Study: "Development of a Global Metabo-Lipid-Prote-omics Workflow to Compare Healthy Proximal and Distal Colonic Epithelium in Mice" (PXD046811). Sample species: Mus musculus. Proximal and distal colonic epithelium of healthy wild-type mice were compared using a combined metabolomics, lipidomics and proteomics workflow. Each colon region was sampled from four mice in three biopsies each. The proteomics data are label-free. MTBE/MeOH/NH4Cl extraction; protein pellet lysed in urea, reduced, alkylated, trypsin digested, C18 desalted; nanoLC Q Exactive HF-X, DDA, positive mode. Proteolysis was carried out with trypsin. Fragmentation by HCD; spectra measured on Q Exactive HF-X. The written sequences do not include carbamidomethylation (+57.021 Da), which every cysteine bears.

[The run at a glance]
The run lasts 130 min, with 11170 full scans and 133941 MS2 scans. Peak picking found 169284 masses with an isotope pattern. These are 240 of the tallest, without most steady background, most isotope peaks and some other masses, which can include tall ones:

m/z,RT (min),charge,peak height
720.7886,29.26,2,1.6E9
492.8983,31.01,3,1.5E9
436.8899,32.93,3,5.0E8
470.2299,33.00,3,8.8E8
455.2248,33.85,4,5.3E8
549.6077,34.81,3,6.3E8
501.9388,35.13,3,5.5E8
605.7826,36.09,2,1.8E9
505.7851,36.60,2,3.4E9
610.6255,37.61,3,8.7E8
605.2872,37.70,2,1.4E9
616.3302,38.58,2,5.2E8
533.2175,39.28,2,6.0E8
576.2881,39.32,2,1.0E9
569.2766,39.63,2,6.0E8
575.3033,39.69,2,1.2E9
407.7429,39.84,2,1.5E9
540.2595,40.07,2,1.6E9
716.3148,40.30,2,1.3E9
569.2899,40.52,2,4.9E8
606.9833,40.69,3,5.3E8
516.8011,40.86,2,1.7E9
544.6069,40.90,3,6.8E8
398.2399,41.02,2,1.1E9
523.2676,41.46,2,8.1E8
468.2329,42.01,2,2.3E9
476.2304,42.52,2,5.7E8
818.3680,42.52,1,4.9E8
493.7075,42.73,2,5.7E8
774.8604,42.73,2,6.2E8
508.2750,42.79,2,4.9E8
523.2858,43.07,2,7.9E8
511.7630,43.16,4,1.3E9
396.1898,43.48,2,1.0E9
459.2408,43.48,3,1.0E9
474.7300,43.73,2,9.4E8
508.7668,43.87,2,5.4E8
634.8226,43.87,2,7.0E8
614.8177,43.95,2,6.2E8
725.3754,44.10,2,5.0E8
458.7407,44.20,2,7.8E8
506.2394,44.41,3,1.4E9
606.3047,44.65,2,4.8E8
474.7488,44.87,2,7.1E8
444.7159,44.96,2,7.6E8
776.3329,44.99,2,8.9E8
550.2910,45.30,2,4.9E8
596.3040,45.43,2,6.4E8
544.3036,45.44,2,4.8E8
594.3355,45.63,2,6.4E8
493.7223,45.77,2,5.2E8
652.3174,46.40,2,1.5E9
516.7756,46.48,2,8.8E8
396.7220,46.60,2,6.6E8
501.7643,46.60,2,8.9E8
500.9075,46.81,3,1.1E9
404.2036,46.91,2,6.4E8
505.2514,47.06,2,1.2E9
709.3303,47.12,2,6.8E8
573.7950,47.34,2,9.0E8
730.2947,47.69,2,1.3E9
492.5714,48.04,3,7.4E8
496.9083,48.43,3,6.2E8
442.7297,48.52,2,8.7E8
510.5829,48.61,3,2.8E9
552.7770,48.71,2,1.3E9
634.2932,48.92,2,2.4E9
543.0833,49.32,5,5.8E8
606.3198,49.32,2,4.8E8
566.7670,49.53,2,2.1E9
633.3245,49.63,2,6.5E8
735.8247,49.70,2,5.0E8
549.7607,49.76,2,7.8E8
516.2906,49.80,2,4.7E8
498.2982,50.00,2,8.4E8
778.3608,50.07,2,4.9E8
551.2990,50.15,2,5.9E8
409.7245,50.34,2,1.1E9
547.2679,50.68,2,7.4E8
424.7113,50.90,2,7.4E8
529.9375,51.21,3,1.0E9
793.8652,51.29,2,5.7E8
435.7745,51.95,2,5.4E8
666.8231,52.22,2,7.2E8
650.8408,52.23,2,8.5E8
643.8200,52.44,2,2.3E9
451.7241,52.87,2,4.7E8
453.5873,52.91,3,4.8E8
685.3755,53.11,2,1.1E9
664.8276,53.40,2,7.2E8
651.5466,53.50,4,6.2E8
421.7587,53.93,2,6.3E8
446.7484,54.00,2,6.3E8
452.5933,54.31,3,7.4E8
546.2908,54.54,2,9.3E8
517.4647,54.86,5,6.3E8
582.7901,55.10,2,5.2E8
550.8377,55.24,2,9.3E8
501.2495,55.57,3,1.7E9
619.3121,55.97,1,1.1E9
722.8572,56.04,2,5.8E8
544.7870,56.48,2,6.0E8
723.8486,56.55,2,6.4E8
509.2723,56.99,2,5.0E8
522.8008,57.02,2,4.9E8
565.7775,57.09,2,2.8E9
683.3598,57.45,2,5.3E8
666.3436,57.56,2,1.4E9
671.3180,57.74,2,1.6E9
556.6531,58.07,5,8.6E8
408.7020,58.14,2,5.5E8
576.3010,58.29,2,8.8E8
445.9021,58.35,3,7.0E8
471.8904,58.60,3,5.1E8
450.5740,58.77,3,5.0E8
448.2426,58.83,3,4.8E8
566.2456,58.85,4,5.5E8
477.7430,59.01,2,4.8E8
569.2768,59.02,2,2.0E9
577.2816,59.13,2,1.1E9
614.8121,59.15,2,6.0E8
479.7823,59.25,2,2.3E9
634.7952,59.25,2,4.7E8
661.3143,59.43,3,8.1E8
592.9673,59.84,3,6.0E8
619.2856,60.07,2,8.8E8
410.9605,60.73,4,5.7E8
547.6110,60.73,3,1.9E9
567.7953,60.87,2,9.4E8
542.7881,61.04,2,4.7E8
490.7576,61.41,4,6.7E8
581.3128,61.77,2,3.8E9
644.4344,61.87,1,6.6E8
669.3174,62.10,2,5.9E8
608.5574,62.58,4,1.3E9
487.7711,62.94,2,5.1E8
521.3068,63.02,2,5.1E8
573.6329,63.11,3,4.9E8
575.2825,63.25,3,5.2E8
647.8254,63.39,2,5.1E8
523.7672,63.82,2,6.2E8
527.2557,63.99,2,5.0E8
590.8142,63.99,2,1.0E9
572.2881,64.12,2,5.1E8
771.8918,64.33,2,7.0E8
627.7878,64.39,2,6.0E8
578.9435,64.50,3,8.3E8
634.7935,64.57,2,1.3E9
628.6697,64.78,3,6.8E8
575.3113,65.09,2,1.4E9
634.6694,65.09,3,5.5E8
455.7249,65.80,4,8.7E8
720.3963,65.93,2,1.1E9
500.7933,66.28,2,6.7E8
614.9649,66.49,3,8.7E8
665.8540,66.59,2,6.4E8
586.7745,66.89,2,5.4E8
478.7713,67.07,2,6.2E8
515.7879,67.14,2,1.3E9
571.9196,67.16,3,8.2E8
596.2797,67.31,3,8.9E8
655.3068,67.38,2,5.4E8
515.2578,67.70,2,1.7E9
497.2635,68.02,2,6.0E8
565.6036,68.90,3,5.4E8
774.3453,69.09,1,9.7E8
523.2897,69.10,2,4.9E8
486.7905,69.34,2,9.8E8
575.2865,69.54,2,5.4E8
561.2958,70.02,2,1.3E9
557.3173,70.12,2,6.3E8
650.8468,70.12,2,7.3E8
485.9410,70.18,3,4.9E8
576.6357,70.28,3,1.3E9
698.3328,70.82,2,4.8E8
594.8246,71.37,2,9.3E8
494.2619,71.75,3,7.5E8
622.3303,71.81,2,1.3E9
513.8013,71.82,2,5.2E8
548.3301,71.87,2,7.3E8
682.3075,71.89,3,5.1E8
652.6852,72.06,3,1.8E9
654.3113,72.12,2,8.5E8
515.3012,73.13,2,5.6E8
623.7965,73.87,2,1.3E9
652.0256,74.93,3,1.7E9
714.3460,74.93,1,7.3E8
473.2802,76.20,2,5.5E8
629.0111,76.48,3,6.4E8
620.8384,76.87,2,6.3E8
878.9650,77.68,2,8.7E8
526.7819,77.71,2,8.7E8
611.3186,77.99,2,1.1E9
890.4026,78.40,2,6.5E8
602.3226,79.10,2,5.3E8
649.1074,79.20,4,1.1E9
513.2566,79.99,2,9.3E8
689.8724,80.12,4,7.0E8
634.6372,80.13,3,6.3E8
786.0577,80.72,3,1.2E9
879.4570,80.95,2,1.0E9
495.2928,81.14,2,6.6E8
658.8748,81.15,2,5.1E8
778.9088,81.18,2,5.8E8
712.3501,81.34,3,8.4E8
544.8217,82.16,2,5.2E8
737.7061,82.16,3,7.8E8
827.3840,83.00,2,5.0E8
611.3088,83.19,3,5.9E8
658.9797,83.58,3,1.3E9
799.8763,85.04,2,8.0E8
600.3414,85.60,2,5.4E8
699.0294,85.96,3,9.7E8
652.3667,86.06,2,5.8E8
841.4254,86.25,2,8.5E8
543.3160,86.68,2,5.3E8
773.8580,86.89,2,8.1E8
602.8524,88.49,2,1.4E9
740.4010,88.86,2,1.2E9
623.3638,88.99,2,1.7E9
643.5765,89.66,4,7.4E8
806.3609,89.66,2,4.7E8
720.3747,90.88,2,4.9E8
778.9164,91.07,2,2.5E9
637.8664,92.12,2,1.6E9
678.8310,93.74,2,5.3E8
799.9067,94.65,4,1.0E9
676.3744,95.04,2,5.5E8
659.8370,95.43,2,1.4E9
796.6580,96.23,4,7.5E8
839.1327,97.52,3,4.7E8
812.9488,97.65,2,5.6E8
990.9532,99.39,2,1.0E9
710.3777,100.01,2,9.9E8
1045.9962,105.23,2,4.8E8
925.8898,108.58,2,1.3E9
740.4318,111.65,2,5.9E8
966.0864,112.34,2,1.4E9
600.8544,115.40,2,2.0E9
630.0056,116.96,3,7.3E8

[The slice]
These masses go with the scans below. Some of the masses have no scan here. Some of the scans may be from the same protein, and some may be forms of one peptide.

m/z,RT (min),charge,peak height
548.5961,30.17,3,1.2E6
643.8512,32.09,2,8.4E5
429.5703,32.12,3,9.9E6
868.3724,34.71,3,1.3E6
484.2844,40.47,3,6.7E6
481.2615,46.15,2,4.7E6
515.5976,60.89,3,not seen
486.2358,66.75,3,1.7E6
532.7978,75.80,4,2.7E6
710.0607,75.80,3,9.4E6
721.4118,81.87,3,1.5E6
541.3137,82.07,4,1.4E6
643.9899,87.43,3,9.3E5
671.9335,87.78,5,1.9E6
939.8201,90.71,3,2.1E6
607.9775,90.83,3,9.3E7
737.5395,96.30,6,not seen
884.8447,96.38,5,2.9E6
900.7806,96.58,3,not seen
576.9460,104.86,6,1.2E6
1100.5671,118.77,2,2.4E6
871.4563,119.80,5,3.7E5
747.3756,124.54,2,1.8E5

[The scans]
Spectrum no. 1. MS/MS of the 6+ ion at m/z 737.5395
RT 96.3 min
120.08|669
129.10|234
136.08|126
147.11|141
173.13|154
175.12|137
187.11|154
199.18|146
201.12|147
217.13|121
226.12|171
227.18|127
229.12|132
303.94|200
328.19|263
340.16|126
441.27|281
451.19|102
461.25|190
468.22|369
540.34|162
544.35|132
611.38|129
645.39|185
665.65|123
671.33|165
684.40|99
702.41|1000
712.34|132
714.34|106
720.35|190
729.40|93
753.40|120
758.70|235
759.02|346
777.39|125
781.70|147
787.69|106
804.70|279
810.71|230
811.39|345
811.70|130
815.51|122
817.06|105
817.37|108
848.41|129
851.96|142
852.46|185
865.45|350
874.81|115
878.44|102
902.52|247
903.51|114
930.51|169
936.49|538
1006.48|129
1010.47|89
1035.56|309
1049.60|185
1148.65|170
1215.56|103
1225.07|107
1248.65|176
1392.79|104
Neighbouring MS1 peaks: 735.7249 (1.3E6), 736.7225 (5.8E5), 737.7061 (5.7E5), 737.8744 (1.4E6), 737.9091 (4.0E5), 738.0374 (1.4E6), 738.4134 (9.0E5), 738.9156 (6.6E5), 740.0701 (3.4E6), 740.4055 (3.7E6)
Candidate: KGDVLHMHYTGKLEDGTEFDSSLPQNQPFVFSLGTGQVIK
ID confidence: 90%
From: Peptidyl-prolyl cis-trans isomerase FKBP2 (Fkbp2, P45878)
Fragment ions: 702.41 is y7+ | 120.08 is imm(F) | 468.22 is internal-PQNQ | 328.19 is internal-DVL | 902.52 is y9+ | 758.70 is b20+++ | 129.10 is y1-H2O+ | 720.35 is b19+++ | 1049.60 is y10+ | 645.39 is y6+ | 1148.65 is y11+ | 930.51 is y17++ | 671.33 is b18+++ | 147.11 is y1+ | 544.35 is y5+ | 712.34 is internal-PQNQPF | 1006.48 is b18++ | 136.08 is imm(Y) | 340.16 is internal-PQN | 815.51 is y8+ | 787.69 is b21+++ | 1392.79 is y13+ | 1215.56 is b22-H2O++ | 684.40 is y7-H2O+

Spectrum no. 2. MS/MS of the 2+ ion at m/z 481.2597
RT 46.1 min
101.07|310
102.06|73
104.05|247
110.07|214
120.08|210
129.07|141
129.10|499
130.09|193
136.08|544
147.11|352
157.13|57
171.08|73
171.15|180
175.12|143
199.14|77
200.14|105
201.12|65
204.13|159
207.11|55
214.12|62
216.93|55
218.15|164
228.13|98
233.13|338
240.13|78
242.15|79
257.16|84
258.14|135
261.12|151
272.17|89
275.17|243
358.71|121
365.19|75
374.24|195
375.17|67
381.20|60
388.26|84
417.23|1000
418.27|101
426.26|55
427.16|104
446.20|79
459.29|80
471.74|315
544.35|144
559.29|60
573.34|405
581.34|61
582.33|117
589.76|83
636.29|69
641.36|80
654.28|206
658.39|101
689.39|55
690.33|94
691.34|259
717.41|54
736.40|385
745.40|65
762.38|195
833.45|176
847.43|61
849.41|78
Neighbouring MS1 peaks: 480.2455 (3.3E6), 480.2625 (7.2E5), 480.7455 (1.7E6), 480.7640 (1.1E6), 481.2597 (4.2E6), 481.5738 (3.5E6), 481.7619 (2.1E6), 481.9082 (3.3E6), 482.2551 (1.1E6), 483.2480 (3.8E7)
Candidate: GAPYNALAGK
ID confidence: 99%
From: Neudesin (Nenf, Q9CQ45)
Fragment ions: 417.23 is y8++ | 136.08 is imm(Y) | 129.10 is y1-H2O+ | 573.34 is y6+ | 736.40 is y7+ | 147.11 is y1+ | 233.13 is internal-PY-CO | 101.07 is a2+ | 275.17 is y3+ | 130.09 is y1-NH3+ | 833.45 is y8+ | 204.13 is y2+ | 261.12 is internal-PY | 129.07 is b2+ | 258.14 is y3-NH3+ | 257.16 is y3-H2O+ | 388.26 is y4+ | 459.29 is y5+ | 242.15 is internal-LAG | 446.20 is internal-APYN | 375.17 is internal-PYN | 559.29 is internal-PYNAL

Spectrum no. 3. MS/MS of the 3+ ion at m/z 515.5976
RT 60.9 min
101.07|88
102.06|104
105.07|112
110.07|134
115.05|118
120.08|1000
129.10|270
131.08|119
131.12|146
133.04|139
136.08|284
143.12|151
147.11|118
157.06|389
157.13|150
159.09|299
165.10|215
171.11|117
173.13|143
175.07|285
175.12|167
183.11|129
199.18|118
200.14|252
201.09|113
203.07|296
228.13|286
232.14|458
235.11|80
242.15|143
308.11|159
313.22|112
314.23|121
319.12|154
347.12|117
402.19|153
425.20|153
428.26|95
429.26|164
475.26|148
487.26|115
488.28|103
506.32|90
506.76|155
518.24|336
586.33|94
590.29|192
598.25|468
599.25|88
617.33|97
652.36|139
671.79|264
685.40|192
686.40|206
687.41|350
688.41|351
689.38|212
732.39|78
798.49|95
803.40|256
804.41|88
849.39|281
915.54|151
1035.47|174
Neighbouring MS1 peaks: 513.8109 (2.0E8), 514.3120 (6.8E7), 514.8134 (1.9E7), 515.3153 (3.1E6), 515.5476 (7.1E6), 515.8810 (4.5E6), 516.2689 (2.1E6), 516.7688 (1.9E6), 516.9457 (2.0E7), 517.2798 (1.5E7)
Candidate: not identified

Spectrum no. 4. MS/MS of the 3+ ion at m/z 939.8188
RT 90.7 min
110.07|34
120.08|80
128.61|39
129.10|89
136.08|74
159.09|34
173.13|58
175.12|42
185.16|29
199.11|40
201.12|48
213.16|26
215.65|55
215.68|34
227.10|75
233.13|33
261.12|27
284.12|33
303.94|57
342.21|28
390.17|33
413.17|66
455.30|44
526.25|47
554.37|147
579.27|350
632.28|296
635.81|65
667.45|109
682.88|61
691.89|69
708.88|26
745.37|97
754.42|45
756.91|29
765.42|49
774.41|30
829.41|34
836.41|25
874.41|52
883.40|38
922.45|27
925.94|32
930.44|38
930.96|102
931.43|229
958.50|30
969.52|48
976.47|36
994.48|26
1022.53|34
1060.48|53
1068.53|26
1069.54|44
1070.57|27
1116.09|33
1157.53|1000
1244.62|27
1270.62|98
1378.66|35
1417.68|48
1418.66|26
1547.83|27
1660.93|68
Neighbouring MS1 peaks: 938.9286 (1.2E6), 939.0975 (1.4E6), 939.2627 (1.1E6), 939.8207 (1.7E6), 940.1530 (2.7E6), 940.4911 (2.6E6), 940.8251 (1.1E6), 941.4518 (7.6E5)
Candidate: KNVLVIGTTGSQTTFLPEGELPECAR
ID confidence: 99%
From: Protein DDI1 homolog 2 (Ddi2, A2ADY9)
Fragment ions: 1157.53 is y10+ | 579.27 is y10++ | 632.28 is y5+ | 931.43 is y8+ | 554.37 is b5+ | 667.45 is b6+ | 1270.62 is y11+ | 745.37 is y6+ | 120.08 is imm(F) | 227.10 is internal-PE | 691.89 is b14-H2O++ | 1660.93 is b16+ | 413.17 is internal-PEGE | 635.81 is y11++ | 1060.48 is y9+ | 874.41 is y7+ | 765.42 is b15-H2O++ | 1417.68 is y12+ | 526.25 is internal-PEGEL | 455.30 is b4+ | 175.12 is y1+ | 199.11 is internal-PE-CO | 284.12 is internal-PEG | 774.41 is b15++ | 185.16 is internal-VL-CO | 342.21 is b3+ | 1547.83 is b15+ | 213.16 is internal-VL

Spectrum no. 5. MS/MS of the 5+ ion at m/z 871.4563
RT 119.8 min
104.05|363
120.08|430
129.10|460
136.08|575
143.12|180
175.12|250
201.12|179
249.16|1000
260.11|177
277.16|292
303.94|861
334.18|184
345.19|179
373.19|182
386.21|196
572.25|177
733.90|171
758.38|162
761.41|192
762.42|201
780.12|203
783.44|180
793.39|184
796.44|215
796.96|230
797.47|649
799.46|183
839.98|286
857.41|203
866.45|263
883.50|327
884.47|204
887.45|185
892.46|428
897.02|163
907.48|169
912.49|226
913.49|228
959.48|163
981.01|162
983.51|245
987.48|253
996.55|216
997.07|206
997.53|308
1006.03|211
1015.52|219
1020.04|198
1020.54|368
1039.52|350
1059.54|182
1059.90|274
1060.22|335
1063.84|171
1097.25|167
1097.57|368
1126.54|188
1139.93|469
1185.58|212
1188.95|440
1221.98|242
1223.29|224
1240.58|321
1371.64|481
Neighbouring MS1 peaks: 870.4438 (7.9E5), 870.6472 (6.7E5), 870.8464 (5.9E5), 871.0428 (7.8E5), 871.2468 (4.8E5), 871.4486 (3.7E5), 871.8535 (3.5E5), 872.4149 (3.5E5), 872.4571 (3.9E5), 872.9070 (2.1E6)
Candidate: LYGADGLVFGALTEDGHIDKELCLSLVALCRPLPVTFHR
ID confidence: 90%
From: Copper homeostasis protein cutC homolog (Cutc, Q9D8X1)
Fragment ions: 249.16 is a2+ | 136.08 is imm(Y) | 1139.93 is y30+++ | 1188.95 is y31+++ | 120.08 is imm(F) | 1020.54 is y17++ isotope | 883.50 is y15++ | 277.16 is b2+ | 839.98 is y14++ | 175.12 is y1+ | 1221.98 is y32+++ | 1020.04 is y17++ | 334.18 is b3+ | 1059.54 is y27+++ | 783.44 is y13++ | 733.90 is y12++ | 1097.25 is y28+++

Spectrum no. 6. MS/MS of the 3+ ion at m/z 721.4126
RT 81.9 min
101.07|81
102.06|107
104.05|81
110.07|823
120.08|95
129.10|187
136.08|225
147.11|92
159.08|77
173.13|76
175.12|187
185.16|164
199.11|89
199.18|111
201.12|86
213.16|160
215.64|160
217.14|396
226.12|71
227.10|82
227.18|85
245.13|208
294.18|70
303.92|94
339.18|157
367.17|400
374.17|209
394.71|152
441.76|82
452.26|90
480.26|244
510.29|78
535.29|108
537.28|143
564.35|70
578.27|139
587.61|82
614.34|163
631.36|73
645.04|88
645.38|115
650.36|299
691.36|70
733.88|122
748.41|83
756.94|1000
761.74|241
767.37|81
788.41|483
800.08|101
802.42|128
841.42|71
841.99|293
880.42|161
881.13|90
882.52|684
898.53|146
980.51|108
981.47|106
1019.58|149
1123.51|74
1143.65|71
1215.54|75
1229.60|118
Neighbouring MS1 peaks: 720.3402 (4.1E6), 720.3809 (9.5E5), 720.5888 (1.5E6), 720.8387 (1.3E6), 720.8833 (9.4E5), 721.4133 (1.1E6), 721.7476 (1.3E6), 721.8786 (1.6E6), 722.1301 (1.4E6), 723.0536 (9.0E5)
Candidate: SAAHIGLPPVTVHPGQALQLR
ID confidence: 90%
From: NHL repeat-containing protein 2 (Nhlrc2, Q8BZW8)
Fragment ions: 756.94 is y14++ | 110.07 is imm(H) | 882.52 is y8+ | 367.17 is b4+ | 650.36 is b7+ | 841.99 is y16++ | 480.26 is b5+ | 175.12 is y1+ | 339.18 is a4+ | 1019.58 is y9+ | 898.53 is y17++ | 537.28 is b6+ | 645.38 is y18+++ isotope | 452.26 is a5+ | 645.04 is y18+++ | 201.12 is internal-VT | 441.76 is y8++ | 101.07 is imm(Q) | 510.29 is y9++ | 159.08 is b2+ | 173.13 is internal-VT-CO | 1143.65 is b12+
Probably mixed in: MLEIDPQKVNIHGGAVSLGHPIGMSGAR (4+, m/z 721.88): 245.13 is b2+ | 374.17 is b3+ | 578.27 is y6+ | 691.36 is y7+ | 788.41 is y8+

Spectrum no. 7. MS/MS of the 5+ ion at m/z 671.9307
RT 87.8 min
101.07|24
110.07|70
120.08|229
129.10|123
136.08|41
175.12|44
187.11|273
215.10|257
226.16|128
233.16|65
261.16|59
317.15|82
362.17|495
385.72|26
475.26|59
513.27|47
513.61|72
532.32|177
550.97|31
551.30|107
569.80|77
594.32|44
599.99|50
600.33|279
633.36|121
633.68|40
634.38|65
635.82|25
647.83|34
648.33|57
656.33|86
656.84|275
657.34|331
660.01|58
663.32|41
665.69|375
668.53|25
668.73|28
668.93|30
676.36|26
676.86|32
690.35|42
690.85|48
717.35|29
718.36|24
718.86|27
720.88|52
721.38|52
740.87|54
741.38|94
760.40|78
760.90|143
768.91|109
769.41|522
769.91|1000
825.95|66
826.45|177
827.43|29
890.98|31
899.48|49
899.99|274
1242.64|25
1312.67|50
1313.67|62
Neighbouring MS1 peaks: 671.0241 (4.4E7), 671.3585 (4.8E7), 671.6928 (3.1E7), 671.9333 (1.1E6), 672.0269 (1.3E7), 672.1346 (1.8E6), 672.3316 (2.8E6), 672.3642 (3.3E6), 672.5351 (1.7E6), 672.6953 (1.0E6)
Candidate: DREEEKGIELAYLQQLHSQHEDWFINK
ID confidence: 60%
From: Deoxyguanosine kinase, mitochondrial (Dguok, Q9QX60), if the peptide is right
Fragment ions: 120.08 is imm(F) | 129.10 is y1-H2O+ | 110.07 is imm(H) | 261.16 is y2+ | 690.35 is y5-NH3+ | 136.08 is imm(Y) | 668.93 is prec-NH3^5 2nd isotope | 717.35 is b12++ | 668.73 is prec-NH3^5 isotope | 668.53 is prec-NH3^5 | 635.82 is b11++ | 101.07 is imm(Q)

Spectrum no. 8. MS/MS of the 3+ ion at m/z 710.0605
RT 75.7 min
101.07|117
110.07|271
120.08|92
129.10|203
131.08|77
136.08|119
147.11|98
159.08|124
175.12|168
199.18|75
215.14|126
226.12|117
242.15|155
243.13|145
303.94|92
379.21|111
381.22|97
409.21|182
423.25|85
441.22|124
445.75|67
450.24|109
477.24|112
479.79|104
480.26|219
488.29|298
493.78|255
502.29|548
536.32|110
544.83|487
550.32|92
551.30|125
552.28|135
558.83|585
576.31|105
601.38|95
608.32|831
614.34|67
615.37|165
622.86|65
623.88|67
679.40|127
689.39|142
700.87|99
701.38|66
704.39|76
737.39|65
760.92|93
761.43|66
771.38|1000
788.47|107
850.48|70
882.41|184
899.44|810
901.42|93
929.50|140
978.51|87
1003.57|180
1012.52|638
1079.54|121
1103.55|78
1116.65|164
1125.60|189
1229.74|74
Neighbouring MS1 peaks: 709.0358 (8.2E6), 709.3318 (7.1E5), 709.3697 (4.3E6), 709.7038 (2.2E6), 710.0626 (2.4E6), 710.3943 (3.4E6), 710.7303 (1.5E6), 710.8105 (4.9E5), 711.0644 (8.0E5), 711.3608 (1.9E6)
Candidate: SALHAKPQGLILQYGTAGFR
ID confidence: 99%
From: Phosphoacetylglucosamine mutase (Pgm3, Q9CYR6)
Fragment ions: 771.38 is y7+ | 608.32 is y6+ | 899.44 is y8+ | 1012.52 is y9+ | 558.83 is b11++ | 502.29 is b10++ | 110.07 is imm(H) | 493.78 is b10-NH3++ | 480.26 is b5+ | 1125.60 is y10+ | 882.41 is y8-NH3+ | 1003.57 is b10+ | 175.12 is y1+ | 615.37 is b12++ | 1116.65 is b11+ | 242.15 is internal-LQ | 679.40 is b13++ | 551.30 is y5+ | 159.08 is b2+ | 441.22 is y8-H2O++ | 136.08 is imm(Y) | 101.07 is imm(Q) | 226.12 is internal-PQ | 379.21 is y3+ | 450.24 is y4+ | 120.08 is imm(F) | 550.32 is b11-NH3++ | 131.08 is a2+ | 1229.74 is b12+ | 445.75 is b9++

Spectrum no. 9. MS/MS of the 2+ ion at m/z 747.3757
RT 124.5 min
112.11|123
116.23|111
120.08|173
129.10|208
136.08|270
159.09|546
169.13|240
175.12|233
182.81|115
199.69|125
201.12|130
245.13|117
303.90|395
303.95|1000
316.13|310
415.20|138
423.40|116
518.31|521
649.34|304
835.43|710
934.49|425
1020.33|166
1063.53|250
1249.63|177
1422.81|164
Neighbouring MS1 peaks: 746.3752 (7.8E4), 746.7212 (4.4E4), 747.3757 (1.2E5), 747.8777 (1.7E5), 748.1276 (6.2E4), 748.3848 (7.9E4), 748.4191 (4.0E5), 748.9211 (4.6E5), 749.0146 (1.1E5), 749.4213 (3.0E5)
Candidate: LMWEVWMPFVR
ID confidence: 99%
From: Tuftelin-interacting protein 11 (Tfip11, Q9ERA6)
Fragment ions: 835.43 is y6+ | 159.09 is imm(W) | 518.31 is y4+ | 934.49 is y7+ | 316.13 is internal-WE | 649.34 is y5+ | 1063.53 is y8+ | 175.12 is y1+ | 1249.63 is y9+ | 120.08 is imm(F) | 415.20 is internal-WEV | 245.13 is b2+

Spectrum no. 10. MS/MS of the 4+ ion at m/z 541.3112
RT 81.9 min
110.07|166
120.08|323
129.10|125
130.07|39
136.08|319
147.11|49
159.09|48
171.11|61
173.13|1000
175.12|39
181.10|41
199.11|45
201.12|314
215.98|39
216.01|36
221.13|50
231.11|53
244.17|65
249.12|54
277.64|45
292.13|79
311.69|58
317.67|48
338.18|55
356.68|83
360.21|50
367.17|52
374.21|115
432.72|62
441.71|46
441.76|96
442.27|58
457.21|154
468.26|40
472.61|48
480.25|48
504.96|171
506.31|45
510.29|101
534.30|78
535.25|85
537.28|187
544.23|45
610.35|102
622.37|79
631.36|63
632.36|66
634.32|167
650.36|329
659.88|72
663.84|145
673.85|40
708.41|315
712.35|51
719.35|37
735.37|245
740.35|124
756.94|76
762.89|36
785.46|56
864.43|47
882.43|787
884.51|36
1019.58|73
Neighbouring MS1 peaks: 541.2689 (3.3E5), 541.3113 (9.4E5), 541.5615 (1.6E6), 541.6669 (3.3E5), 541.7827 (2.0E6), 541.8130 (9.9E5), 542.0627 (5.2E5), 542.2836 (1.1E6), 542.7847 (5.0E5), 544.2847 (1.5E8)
Same neutral mass as scan 6, in a different charge state and at about the same time. The peaks in common include that scan's b5+, b6+, b7+, y1+, y8++, y9+, y9++ and y14++.
Candidate: SAAHIGLPPVTVHPGQALQLR
ID confidence: 99%
From: NHL repeat-containing protein 2 (Nhlrc2, Q8BZW8)
Fragment ions: 650.36 is b7+ | 708.41 is y13++ | 537.28 is b6+ | 504.96 is y14+++ | 110.07 is imm(H) | 374.21 is b8++ | 610.35 is y11++ | 510.29 is y9++ | 441.76 is y8++ | 622.37 is a7+ | 534.30 is internal-PVTVH | 756.94 is y14++ | 1019.58 is y9+ | 659.88 is y12++ | 632.36 is b7-H2O+ | 631.36 is internal-PPVTVH | 785.46 is y7+ | 338.18 is internal-TVH | 367.17 is b4+ | 472.61 is y13+++ | 480.25 is b5+ | 175.12 is y1+

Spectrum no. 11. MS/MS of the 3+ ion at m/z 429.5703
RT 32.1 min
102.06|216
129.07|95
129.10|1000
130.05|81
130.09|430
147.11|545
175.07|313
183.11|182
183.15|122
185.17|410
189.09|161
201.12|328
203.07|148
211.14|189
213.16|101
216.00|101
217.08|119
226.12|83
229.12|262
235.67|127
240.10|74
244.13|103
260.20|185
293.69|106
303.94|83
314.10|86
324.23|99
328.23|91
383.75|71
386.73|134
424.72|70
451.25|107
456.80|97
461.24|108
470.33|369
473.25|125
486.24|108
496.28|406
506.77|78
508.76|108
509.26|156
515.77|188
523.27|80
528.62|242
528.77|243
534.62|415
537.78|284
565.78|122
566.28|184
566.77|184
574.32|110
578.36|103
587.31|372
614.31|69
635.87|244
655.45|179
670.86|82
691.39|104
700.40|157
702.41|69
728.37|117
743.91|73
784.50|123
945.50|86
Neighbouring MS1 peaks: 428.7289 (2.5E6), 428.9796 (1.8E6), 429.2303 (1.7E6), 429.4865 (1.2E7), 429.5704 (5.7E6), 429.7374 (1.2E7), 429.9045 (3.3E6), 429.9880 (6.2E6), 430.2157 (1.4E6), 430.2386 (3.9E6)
Candidate: IVENEKINAEK
ID confidence: 99%
From: Protein dpy-30 homolog (Dpy30, Q99LT0)
Fragment ions: 129.10 is y1-H2O+ | 147.11 is y1+ | 130.09 is y1-NH3+ | 185.17 is a2+ | 587.31 is y10++ | 537.78 is y9++ | 528.77 is y9-H2O++ | 102.06 is imm(E) | 473.25 is y8++ | 574.32 is y5+ | 461.24 is y4+ | 213.16 is b2+ | 945.50 is y8+ | 702.41 is y6+

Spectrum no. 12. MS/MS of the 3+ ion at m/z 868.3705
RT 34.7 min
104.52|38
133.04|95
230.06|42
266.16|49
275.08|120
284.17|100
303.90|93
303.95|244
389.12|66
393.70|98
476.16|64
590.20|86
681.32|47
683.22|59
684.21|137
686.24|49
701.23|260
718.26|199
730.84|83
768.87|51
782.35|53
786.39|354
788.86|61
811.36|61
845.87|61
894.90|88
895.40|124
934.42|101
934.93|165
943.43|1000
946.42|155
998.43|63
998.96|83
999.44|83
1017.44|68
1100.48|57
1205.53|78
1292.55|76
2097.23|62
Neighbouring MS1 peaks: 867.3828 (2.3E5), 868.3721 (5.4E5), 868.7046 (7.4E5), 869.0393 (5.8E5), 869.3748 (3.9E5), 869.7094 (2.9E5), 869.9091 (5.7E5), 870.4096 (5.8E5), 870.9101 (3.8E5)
Candidate: CNNSNQPPSSGPASSTACPGNAYHK
ID confidence: 99%
From: Nuclear pore complex protein Nup50 (Nup50, Q9JIH2)
Fragment ions: 943.43 is y19++ | 786.39 is y7+ | 701.23 is b6-NH3+ | 718.26 is b6+ | 934.93 is y19-NH3++ | 946.42 is y8+ | 895.40 is y18++ isotope | 275.08 is b2+ | 934.42 is y19-H2O++ | 284.17 is y2+ | 393.70 is y7++ | 133.04 is a1+ | 894.90 is y18++ | 590.20 is b5+ | 998.96 is y20-NH3++ | 730.84 is y14++ | 1205.53 is y11+ | 1292.55 is y12+ | 389.12 is b3+ | 476.16 is b4+ | 1100.48 is y10-H2O+ | 266.16 is y2-H2O+

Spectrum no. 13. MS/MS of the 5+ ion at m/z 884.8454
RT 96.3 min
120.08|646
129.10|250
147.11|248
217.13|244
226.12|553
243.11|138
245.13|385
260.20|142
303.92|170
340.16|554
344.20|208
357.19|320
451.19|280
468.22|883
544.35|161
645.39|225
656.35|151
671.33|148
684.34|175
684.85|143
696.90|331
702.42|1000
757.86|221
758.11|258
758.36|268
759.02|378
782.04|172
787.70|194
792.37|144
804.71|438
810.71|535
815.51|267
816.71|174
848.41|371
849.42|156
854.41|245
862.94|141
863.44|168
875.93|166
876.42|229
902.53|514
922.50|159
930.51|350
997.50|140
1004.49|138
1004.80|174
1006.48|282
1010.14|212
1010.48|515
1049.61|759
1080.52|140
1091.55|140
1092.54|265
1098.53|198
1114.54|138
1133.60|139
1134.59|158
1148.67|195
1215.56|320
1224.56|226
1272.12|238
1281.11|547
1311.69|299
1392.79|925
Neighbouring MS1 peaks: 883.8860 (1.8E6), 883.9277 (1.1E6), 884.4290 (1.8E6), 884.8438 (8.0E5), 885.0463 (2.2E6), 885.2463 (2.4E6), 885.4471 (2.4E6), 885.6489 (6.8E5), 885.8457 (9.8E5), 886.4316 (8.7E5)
The same neutral mass as scan 1, at another charge and at about the same time. The peaks in common include that scan's y6+, y7+, y8+, y9+, y10+, y11+, y13+ and y17++.
Candidate: KGDVLHMHYTGKLEDGTEFDSSLPQNQPFVFSLGTGQVIK
ID confidence: 90%
From: Peptidyl-prolyl cis-trans isomerase FKBP2 (Fkbp2, P45878)
Fragment ions: 702.42 is y7+ | 1392.79 is y13+ | 468.22 is internal-PQNQ | 1049.61 is y10+ | 120.08 is imm(F) | 340.16 is internal-PQN | 226.12 is internal-PQ | 1281.11 is b23++ | 1010.48 is b27+++ isotope | 902.53 is y9+ | 245.13 is internal-PF | 930.51 is y17++ | 696.90 is y13++ | 1215.56 is b22-H2O++ | 1006.48 is b18++ | 815.51 is y8+ | 129.10 is y1-H2O+ | 147.11 is y1+ | 854.41 is b23+++ | 217.13 is internal-PF-CO | 1224.56 is b22++ | 645.39 is y6+ | 1010.14 is b27+++ | 344.20 is internal-PFV | 1148.67 is y11+ | 787.70 is b21+++ | 684.34 is b12++ | 816.71 is b22+++ | 544.35 is y5+ | 671.33 is b18+++ | 260.20 is y2+ | 243.11 is internal-QN

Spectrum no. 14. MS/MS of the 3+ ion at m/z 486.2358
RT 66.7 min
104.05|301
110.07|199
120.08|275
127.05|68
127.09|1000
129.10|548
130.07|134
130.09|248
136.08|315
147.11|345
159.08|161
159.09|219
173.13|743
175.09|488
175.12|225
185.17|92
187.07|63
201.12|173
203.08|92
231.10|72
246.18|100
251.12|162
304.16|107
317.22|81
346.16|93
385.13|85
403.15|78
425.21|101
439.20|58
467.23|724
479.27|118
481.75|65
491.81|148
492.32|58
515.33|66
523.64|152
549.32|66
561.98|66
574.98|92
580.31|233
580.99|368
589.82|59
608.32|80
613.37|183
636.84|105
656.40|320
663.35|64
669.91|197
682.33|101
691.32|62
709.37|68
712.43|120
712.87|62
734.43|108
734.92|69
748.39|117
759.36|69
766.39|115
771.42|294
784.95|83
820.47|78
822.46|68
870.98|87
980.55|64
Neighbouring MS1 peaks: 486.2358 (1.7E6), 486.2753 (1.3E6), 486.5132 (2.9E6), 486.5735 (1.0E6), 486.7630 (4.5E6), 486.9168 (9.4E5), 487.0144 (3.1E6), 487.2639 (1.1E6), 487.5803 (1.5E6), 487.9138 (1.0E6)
Candidate: YKHFDWLYER
ID confidence: 90%
From: Sorting nexin-9 (Snx9, Q91VH2)
Fragment ions: 467.23 is y3+ | 136.08 is imm(Y) | 120.08 is imm(F) | 580.31 is y4+ | 175.12 is y1+ | 159.09 is imm(W) | 110.07 is imm(H) | 766.39 is y5+ | 304.16 is y2+ | 346.16 is b5++ | 691.32 is b5+ | 439.20 is b6++

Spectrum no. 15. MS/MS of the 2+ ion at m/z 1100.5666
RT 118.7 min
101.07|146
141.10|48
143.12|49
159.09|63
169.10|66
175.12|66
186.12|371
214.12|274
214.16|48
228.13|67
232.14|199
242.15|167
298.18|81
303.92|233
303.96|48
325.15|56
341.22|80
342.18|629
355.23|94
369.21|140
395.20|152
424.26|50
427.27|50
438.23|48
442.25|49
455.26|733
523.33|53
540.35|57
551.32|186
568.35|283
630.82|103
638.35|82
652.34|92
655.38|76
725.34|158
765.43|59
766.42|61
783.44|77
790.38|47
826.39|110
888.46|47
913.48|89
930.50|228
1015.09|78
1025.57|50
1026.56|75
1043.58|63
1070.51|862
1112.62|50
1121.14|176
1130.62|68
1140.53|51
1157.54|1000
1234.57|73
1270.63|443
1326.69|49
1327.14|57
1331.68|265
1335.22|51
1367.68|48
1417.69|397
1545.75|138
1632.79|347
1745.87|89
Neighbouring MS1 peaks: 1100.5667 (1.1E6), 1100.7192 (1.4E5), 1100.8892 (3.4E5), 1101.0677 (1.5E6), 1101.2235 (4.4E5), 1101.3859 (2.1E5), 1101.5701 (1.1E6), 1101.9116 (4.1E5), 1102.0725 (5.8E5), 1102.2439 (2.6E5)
Candidate: NVQLLSQFISPFTGCIYGR
ID confidence: 99%
From: Small ribosomal subunit protein bS18m (Mrps18c, Q8R2L5)
Fragment ions: 1157.54 is y10+ | 1070.51 is y9+ | 455.26 is b4+ | 342.18 is b3+ | 1270.63 is y11+ | 1417.69 is y12+ | 186.12 is a2+ | 1632.79 is y14+ | 568.35 is b5+ | 214.12 is b2+ | 930.50 is b8+ | 232.14 is y2+ | 551.32 is b5-NH3+ | 242.15 is internal-QL | 725.34 is y6+ | 395.20 is y3+ | 101.07 is imm(Q) | 1545.75 is y13+ | 826.39 is y7+ | 355.23 is internal-QLL | 1745.87 is y15+ | 913.48 is b8-NH3+ | 638.35 is b6-NH3+ | 298.18 is internal-ISP | 341.22 is internal-VQL | 783.44 is b7+ | 655.38 is b6+ | 1026.56 is b9-NH3+ | 1130.62 is b10+ | 228.13 is internal-VQ | 175.12 is y1+ | 1043.58 is b9+ | 766.42 is b7-NH3+ | 765.43 is b7-H2O+ | 540.35 is a5+ | 325.15 is b3-NH3+ | 1140.53 is y10-NH3+ | 427.27 is a4+ | 1025.57 is b9-H2O+ | 1112.62 is b10-H2O+ | 438.23 is b4-NH3+ | 214.16 is internal-QL-CO

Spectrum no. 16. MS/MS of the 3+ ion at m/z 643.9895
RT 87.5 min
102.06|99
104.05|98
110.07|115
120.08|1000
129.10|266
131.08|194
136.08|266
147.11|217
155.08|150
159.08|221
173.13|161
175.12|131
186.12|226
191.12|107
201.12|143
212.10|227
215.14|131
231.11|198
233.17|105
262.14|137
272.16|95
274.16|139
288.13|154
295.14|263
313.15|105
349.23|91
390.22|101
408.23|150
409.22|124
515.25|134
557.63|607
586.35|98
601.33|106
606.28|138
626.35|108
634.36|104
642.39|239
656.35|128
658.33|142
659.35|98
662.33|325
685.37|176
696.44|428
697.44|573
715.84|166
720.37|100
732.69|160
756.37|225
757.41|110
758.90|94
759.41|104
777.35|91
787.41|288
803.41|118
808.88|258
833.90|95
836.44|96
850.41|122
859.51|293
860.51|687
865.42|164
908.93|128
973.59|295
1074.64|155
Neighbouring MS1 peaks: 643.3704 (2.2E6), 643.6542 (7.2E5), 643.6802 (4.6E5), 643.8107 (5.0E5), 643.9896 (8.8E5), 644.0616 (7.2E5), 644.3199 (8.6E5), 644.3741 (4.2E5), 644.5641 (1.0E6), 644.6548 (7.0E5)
Candidate: LSLWDGRPDSMAPLTDR
ID confidence: 90%
From: Conserved oligomeric Golgi complex subunit 3 (Cog3, Q8CI04)
Fragment ions: 808.88 is y14++ | 715.84 is y13++ | 865.42 is y15++ | 173.13 is a2+ | 201.12 is b2+ | 658.33 is y12++ | 175.12 is y1+ | 908.93 is y16++ | 803.41 is y7+ | 601.33 is y5+ | 104.05 is imm(M)

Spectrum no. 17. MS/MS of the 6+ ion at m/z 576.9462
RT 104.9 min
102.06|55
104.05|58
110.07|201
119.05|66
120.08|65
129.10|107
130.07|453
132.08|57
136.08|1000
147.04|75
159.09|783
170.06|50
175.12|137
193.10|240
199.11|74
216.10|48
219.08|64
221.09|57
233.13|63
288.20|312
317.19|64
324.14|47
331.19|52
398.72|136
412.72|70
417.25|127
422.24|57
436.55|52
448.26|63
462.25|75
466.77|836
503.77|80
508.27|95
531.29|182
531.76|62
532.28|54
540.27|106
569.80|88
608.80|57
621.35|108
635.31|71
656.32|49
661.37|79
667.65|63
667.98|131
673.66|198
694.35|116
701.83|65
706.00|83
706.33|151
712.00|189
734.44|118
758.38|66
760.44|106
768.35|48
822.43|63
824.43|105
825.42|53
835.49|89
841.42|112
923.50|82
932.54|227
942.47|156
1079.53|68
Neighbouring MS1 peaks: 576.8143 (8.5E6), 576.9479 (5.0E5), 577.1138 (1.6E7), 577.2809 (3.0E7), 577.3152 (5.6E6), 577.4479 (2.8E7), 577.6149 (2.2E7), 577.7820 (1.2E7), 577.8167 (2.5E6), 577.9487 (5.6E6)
Candidate: YPIEHGVVTNWDDMEKIWYHTFYNELR picked at isotope +1
ID confidence: 85%
From: Beta-actin-like protein 2 (Actbl2, Q8BFZ3)
Fragment ions: 136.08 is imm(Y) | 159.09 is imm(W) | 288.20 is y2+ | 110.07 is imm(H) | 531.29 is y4+ | 942.47 is y7+ | 175.12 is y1+ | 417.25 is y3+ | 694.35 is y5+ | 841.42 is y6+ | 540.27 is y8++ | 1079.53 is y8+ | 120.08 is imm(F) | 233.13 is a2+ | 531.76 is y8-NH3++ | 104.05 is imm(M) | 102.06 is imm(E) | 216.10 is internal-TN

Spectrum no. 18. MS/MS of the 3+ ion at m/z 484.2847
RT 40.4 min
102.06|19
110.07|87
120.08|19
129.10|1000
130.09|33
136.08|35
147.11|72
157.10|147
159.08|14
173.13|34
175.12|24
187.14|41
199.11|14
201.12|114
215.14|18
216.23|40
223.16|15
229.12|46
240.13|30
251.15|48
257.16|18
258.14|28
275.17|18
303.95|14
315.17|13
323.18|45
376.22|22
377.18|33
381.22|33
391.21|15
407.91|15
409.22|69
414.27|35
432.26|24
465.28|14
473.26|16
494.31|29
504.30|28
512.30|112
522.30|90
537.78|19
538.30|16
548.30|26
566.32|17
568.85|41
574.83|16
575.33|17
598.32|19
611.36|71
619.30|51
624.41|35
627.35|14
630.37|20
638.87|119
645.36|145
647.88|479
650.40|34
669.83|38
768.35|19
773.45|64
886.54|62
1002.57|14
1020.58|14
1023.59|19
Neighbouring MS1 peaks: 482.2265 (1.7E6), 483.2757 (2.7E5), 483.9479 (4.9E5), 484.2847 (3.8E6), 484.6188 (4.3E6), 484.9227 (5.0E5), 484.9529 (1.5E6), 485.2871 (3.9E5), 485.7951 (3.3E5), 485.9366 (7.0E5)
Candidate: GVGTLHLKPTATQK
ID confidence: 99%
From: Nuclear pore complex protein Nup50 (Nup50, Q9JIH2)
Fragment ions: 129.10 is a2+ | 647.88 is y12++ | 157.10 is b2+ | 645.36 is y6+ | 638.87 is y12-H2O++ | 512.30 is y9++ | 110.07 is imm(H) | 147.11 is y1+ | 409.22 is internal-GTLH | 773.45 is y7+ | 886.54 is y8+ | 251.15 is internal-LH | 323.18 is y6++ | 568.85 is y10++ | 187.14 is internal-TL-CO | 130.09 is y1-NH3+ | 258.14 is y2-NH3+ | 548.30 is y5+ | 432.26 is y12+++ | 376.22 is y3+ | 1023.59 is y9+ | 257.16 is y2-H2O+ | 275.17 is y2+ | 215.14 is internal-TL | 223.16 is internal-LH-CO | 627.35 is y6-H2O+ | 199.11 is internal-PT | 465.28 is y13+++ | 159.08 is internal-GT | 315.17 is b4+

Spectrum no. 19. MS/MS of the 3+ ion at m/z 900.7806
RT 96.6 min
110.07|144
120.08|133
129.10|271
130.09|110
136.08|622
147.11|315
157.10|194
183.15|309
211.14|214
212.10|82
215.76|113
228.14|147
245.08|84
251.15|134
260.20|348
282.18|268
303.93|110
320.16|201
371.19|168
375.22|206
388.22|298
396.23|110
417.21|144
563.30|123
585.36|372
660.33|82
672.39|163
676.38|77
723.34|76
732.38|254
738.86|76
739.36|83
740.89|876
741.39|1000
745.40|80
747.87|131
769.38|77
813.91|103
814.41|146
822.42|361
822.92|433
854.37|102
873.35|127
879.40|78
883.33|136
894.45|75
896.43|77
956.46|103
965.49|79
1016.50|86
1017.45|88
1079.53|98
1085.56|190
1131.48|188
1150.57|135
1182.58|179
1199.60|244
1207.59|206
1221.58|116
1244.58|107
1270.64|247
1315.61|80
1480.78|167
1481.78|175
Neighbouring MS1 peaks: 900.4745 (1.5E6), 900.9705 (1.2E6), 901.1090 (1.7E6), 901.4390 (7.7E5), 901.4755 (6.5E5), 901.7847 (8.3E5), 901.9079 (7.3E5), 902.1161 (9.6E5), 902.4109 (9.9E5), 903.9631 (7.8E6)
Candidate: HLVGGERDPMNLFAFGDVDGAGINAK
ID confidence: 60%
From: NHL repeat-containing protein 2 (Nhlrc2, Q8BZW8), if the peptide is right
Fragment ions: 147.11 is y1+ | 129.10 is y1-H2O+ | 732.38 is b7-NH3+ | 110.07 is imm(H) | 251.15 is b2+ | 120.08 is imm(F) | 130.09 is y1-NH3+ | 1016.50 is y11+ | 739.36 is y15-NH3++ | 660.33 is b12++ | 769.38 is b14++

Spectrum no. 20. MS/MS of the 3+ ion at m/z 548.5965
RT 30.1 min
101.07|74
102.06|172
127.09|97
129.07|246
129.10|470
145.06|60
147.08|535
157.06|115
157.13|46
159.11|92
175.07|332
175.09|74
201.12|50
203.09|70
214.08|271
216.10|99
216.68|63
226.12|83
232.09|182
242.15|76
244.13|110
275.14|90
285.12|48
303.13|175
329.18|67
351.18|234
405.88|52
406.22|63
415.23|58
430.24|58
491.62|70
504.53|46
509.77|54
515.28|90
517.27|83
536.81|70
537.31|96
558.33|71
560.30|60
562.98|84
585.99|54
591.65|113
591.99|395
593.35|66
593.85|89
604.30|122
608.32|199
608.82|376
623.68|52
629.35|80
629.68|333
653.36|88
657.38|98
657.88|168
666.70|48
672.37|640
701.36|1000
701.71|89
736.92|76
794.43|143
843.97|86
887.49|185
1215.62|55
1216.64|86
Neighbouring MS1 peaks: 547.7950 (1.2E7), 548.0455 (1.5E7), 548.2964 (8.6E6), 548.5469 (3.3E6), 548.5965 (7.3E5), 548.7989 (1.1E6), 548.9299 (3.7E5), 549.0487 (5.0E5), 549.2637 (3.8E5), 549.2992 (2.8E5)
Candidate: DSEPAEAGGIQRGNSR
ID confidence: 30%
From: Sorting nexin-9 (Snx9, Q91VH2), if the peptide is right
Fragment ions: 175.07 is a2+ | 608.32 is y12++ | 887.49 is y8+ | 102.06 is imm(E) | 101.07 is imm(Q) | 1215.62 is y12+
Probably mixed in: SSGALSVDKKPTSTKPSSSAPR (4+, m/z 547.80): 232.09 is b3+ | 303.13 is b4+ | 430.24 is y4+ | 517.27 is y5+ | 604.30 is y6+ | 701.36 is y7+

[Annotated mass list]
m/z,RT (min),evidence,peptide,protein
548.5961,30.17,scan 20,DSEPAEAGGIQRGNSR (only a guess),"Snx9, if the peptide is right"
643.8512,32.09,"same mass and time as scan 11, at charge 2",IVENEKINAEK,Dpy30
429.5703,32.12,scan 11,IVENEKINAEK,Dpy30
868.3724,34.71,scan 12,CNNSNQPPSSGPASSTACPGNAYHK,Nup50
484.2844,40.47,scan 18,GVGTLHLKPTATQK,Nup50
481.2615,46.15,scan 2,GAPYNALAGK,Nenf
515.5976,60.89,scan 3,unlabelled,-
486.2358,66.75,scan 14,YKHFDWLYER,Snx9
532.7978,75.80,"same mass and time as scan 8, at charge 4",SALHAKPQGLILQYGTAGFR,Pgm3
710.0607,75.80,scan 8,SALHAKPQGLILQYGTAGFR,Pgm3
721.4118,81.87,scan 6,SAAHIGLPPVTVHPGQALQLR,Nhlrc2
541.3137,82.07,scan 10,SAAHIGLPPVTVHPGQALQLR,Nhlrc2
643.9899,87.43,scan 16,LSLWDGRPDSMAPLTDR,Cog3
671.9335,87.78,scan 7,DREEEKGIELAYLQQLHSQHEDWFINK (uncertain),"Dguok, if the peptide is right"
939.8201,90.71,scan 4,KNVLVIGTTGSQTTFLPEGELPECAR,Ddi2
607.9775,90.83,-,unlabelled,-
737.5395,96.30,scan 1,KGDVLHMHYTGKLEDGTEFDSSLPQNQPFVFSLGTGQVIK,Fkbp2
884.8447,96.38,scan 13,KGDVLHMHYTGKLEDGTEFDSSLPQNQPFVFSLGTGQVIK,Fkbp2
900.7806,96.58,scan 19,HLVGGERDPMNLFAFGDVDGAGINAK (uncertain),"Nhlrc2, if the peptide is right"
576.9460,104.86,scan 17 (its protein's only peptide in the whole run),YPIEHGVVTNWDDMEKIWYHTFYNELR picked at isotope +1,Actbl2 (rests on one peptide)
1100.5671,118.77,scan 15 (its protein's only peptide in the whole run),NVQLLSQFISPFTGCIYGR,Mrps18c (rests on one peptide)
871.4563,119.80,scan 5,LYGADGLVFGALTEDGHIDKELCLSLVALCRPLPVTFHR,Cutc
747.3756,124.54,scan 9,LMWEVWMPFVR,Tfip11

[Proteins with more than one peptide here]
- Scans 12 and 18: 2 peptides of Nuclear pore complex protein Nup50 (Nup50, Q9JIH2). These scans cover residues 133-157 and 375-388 of its 466 residues.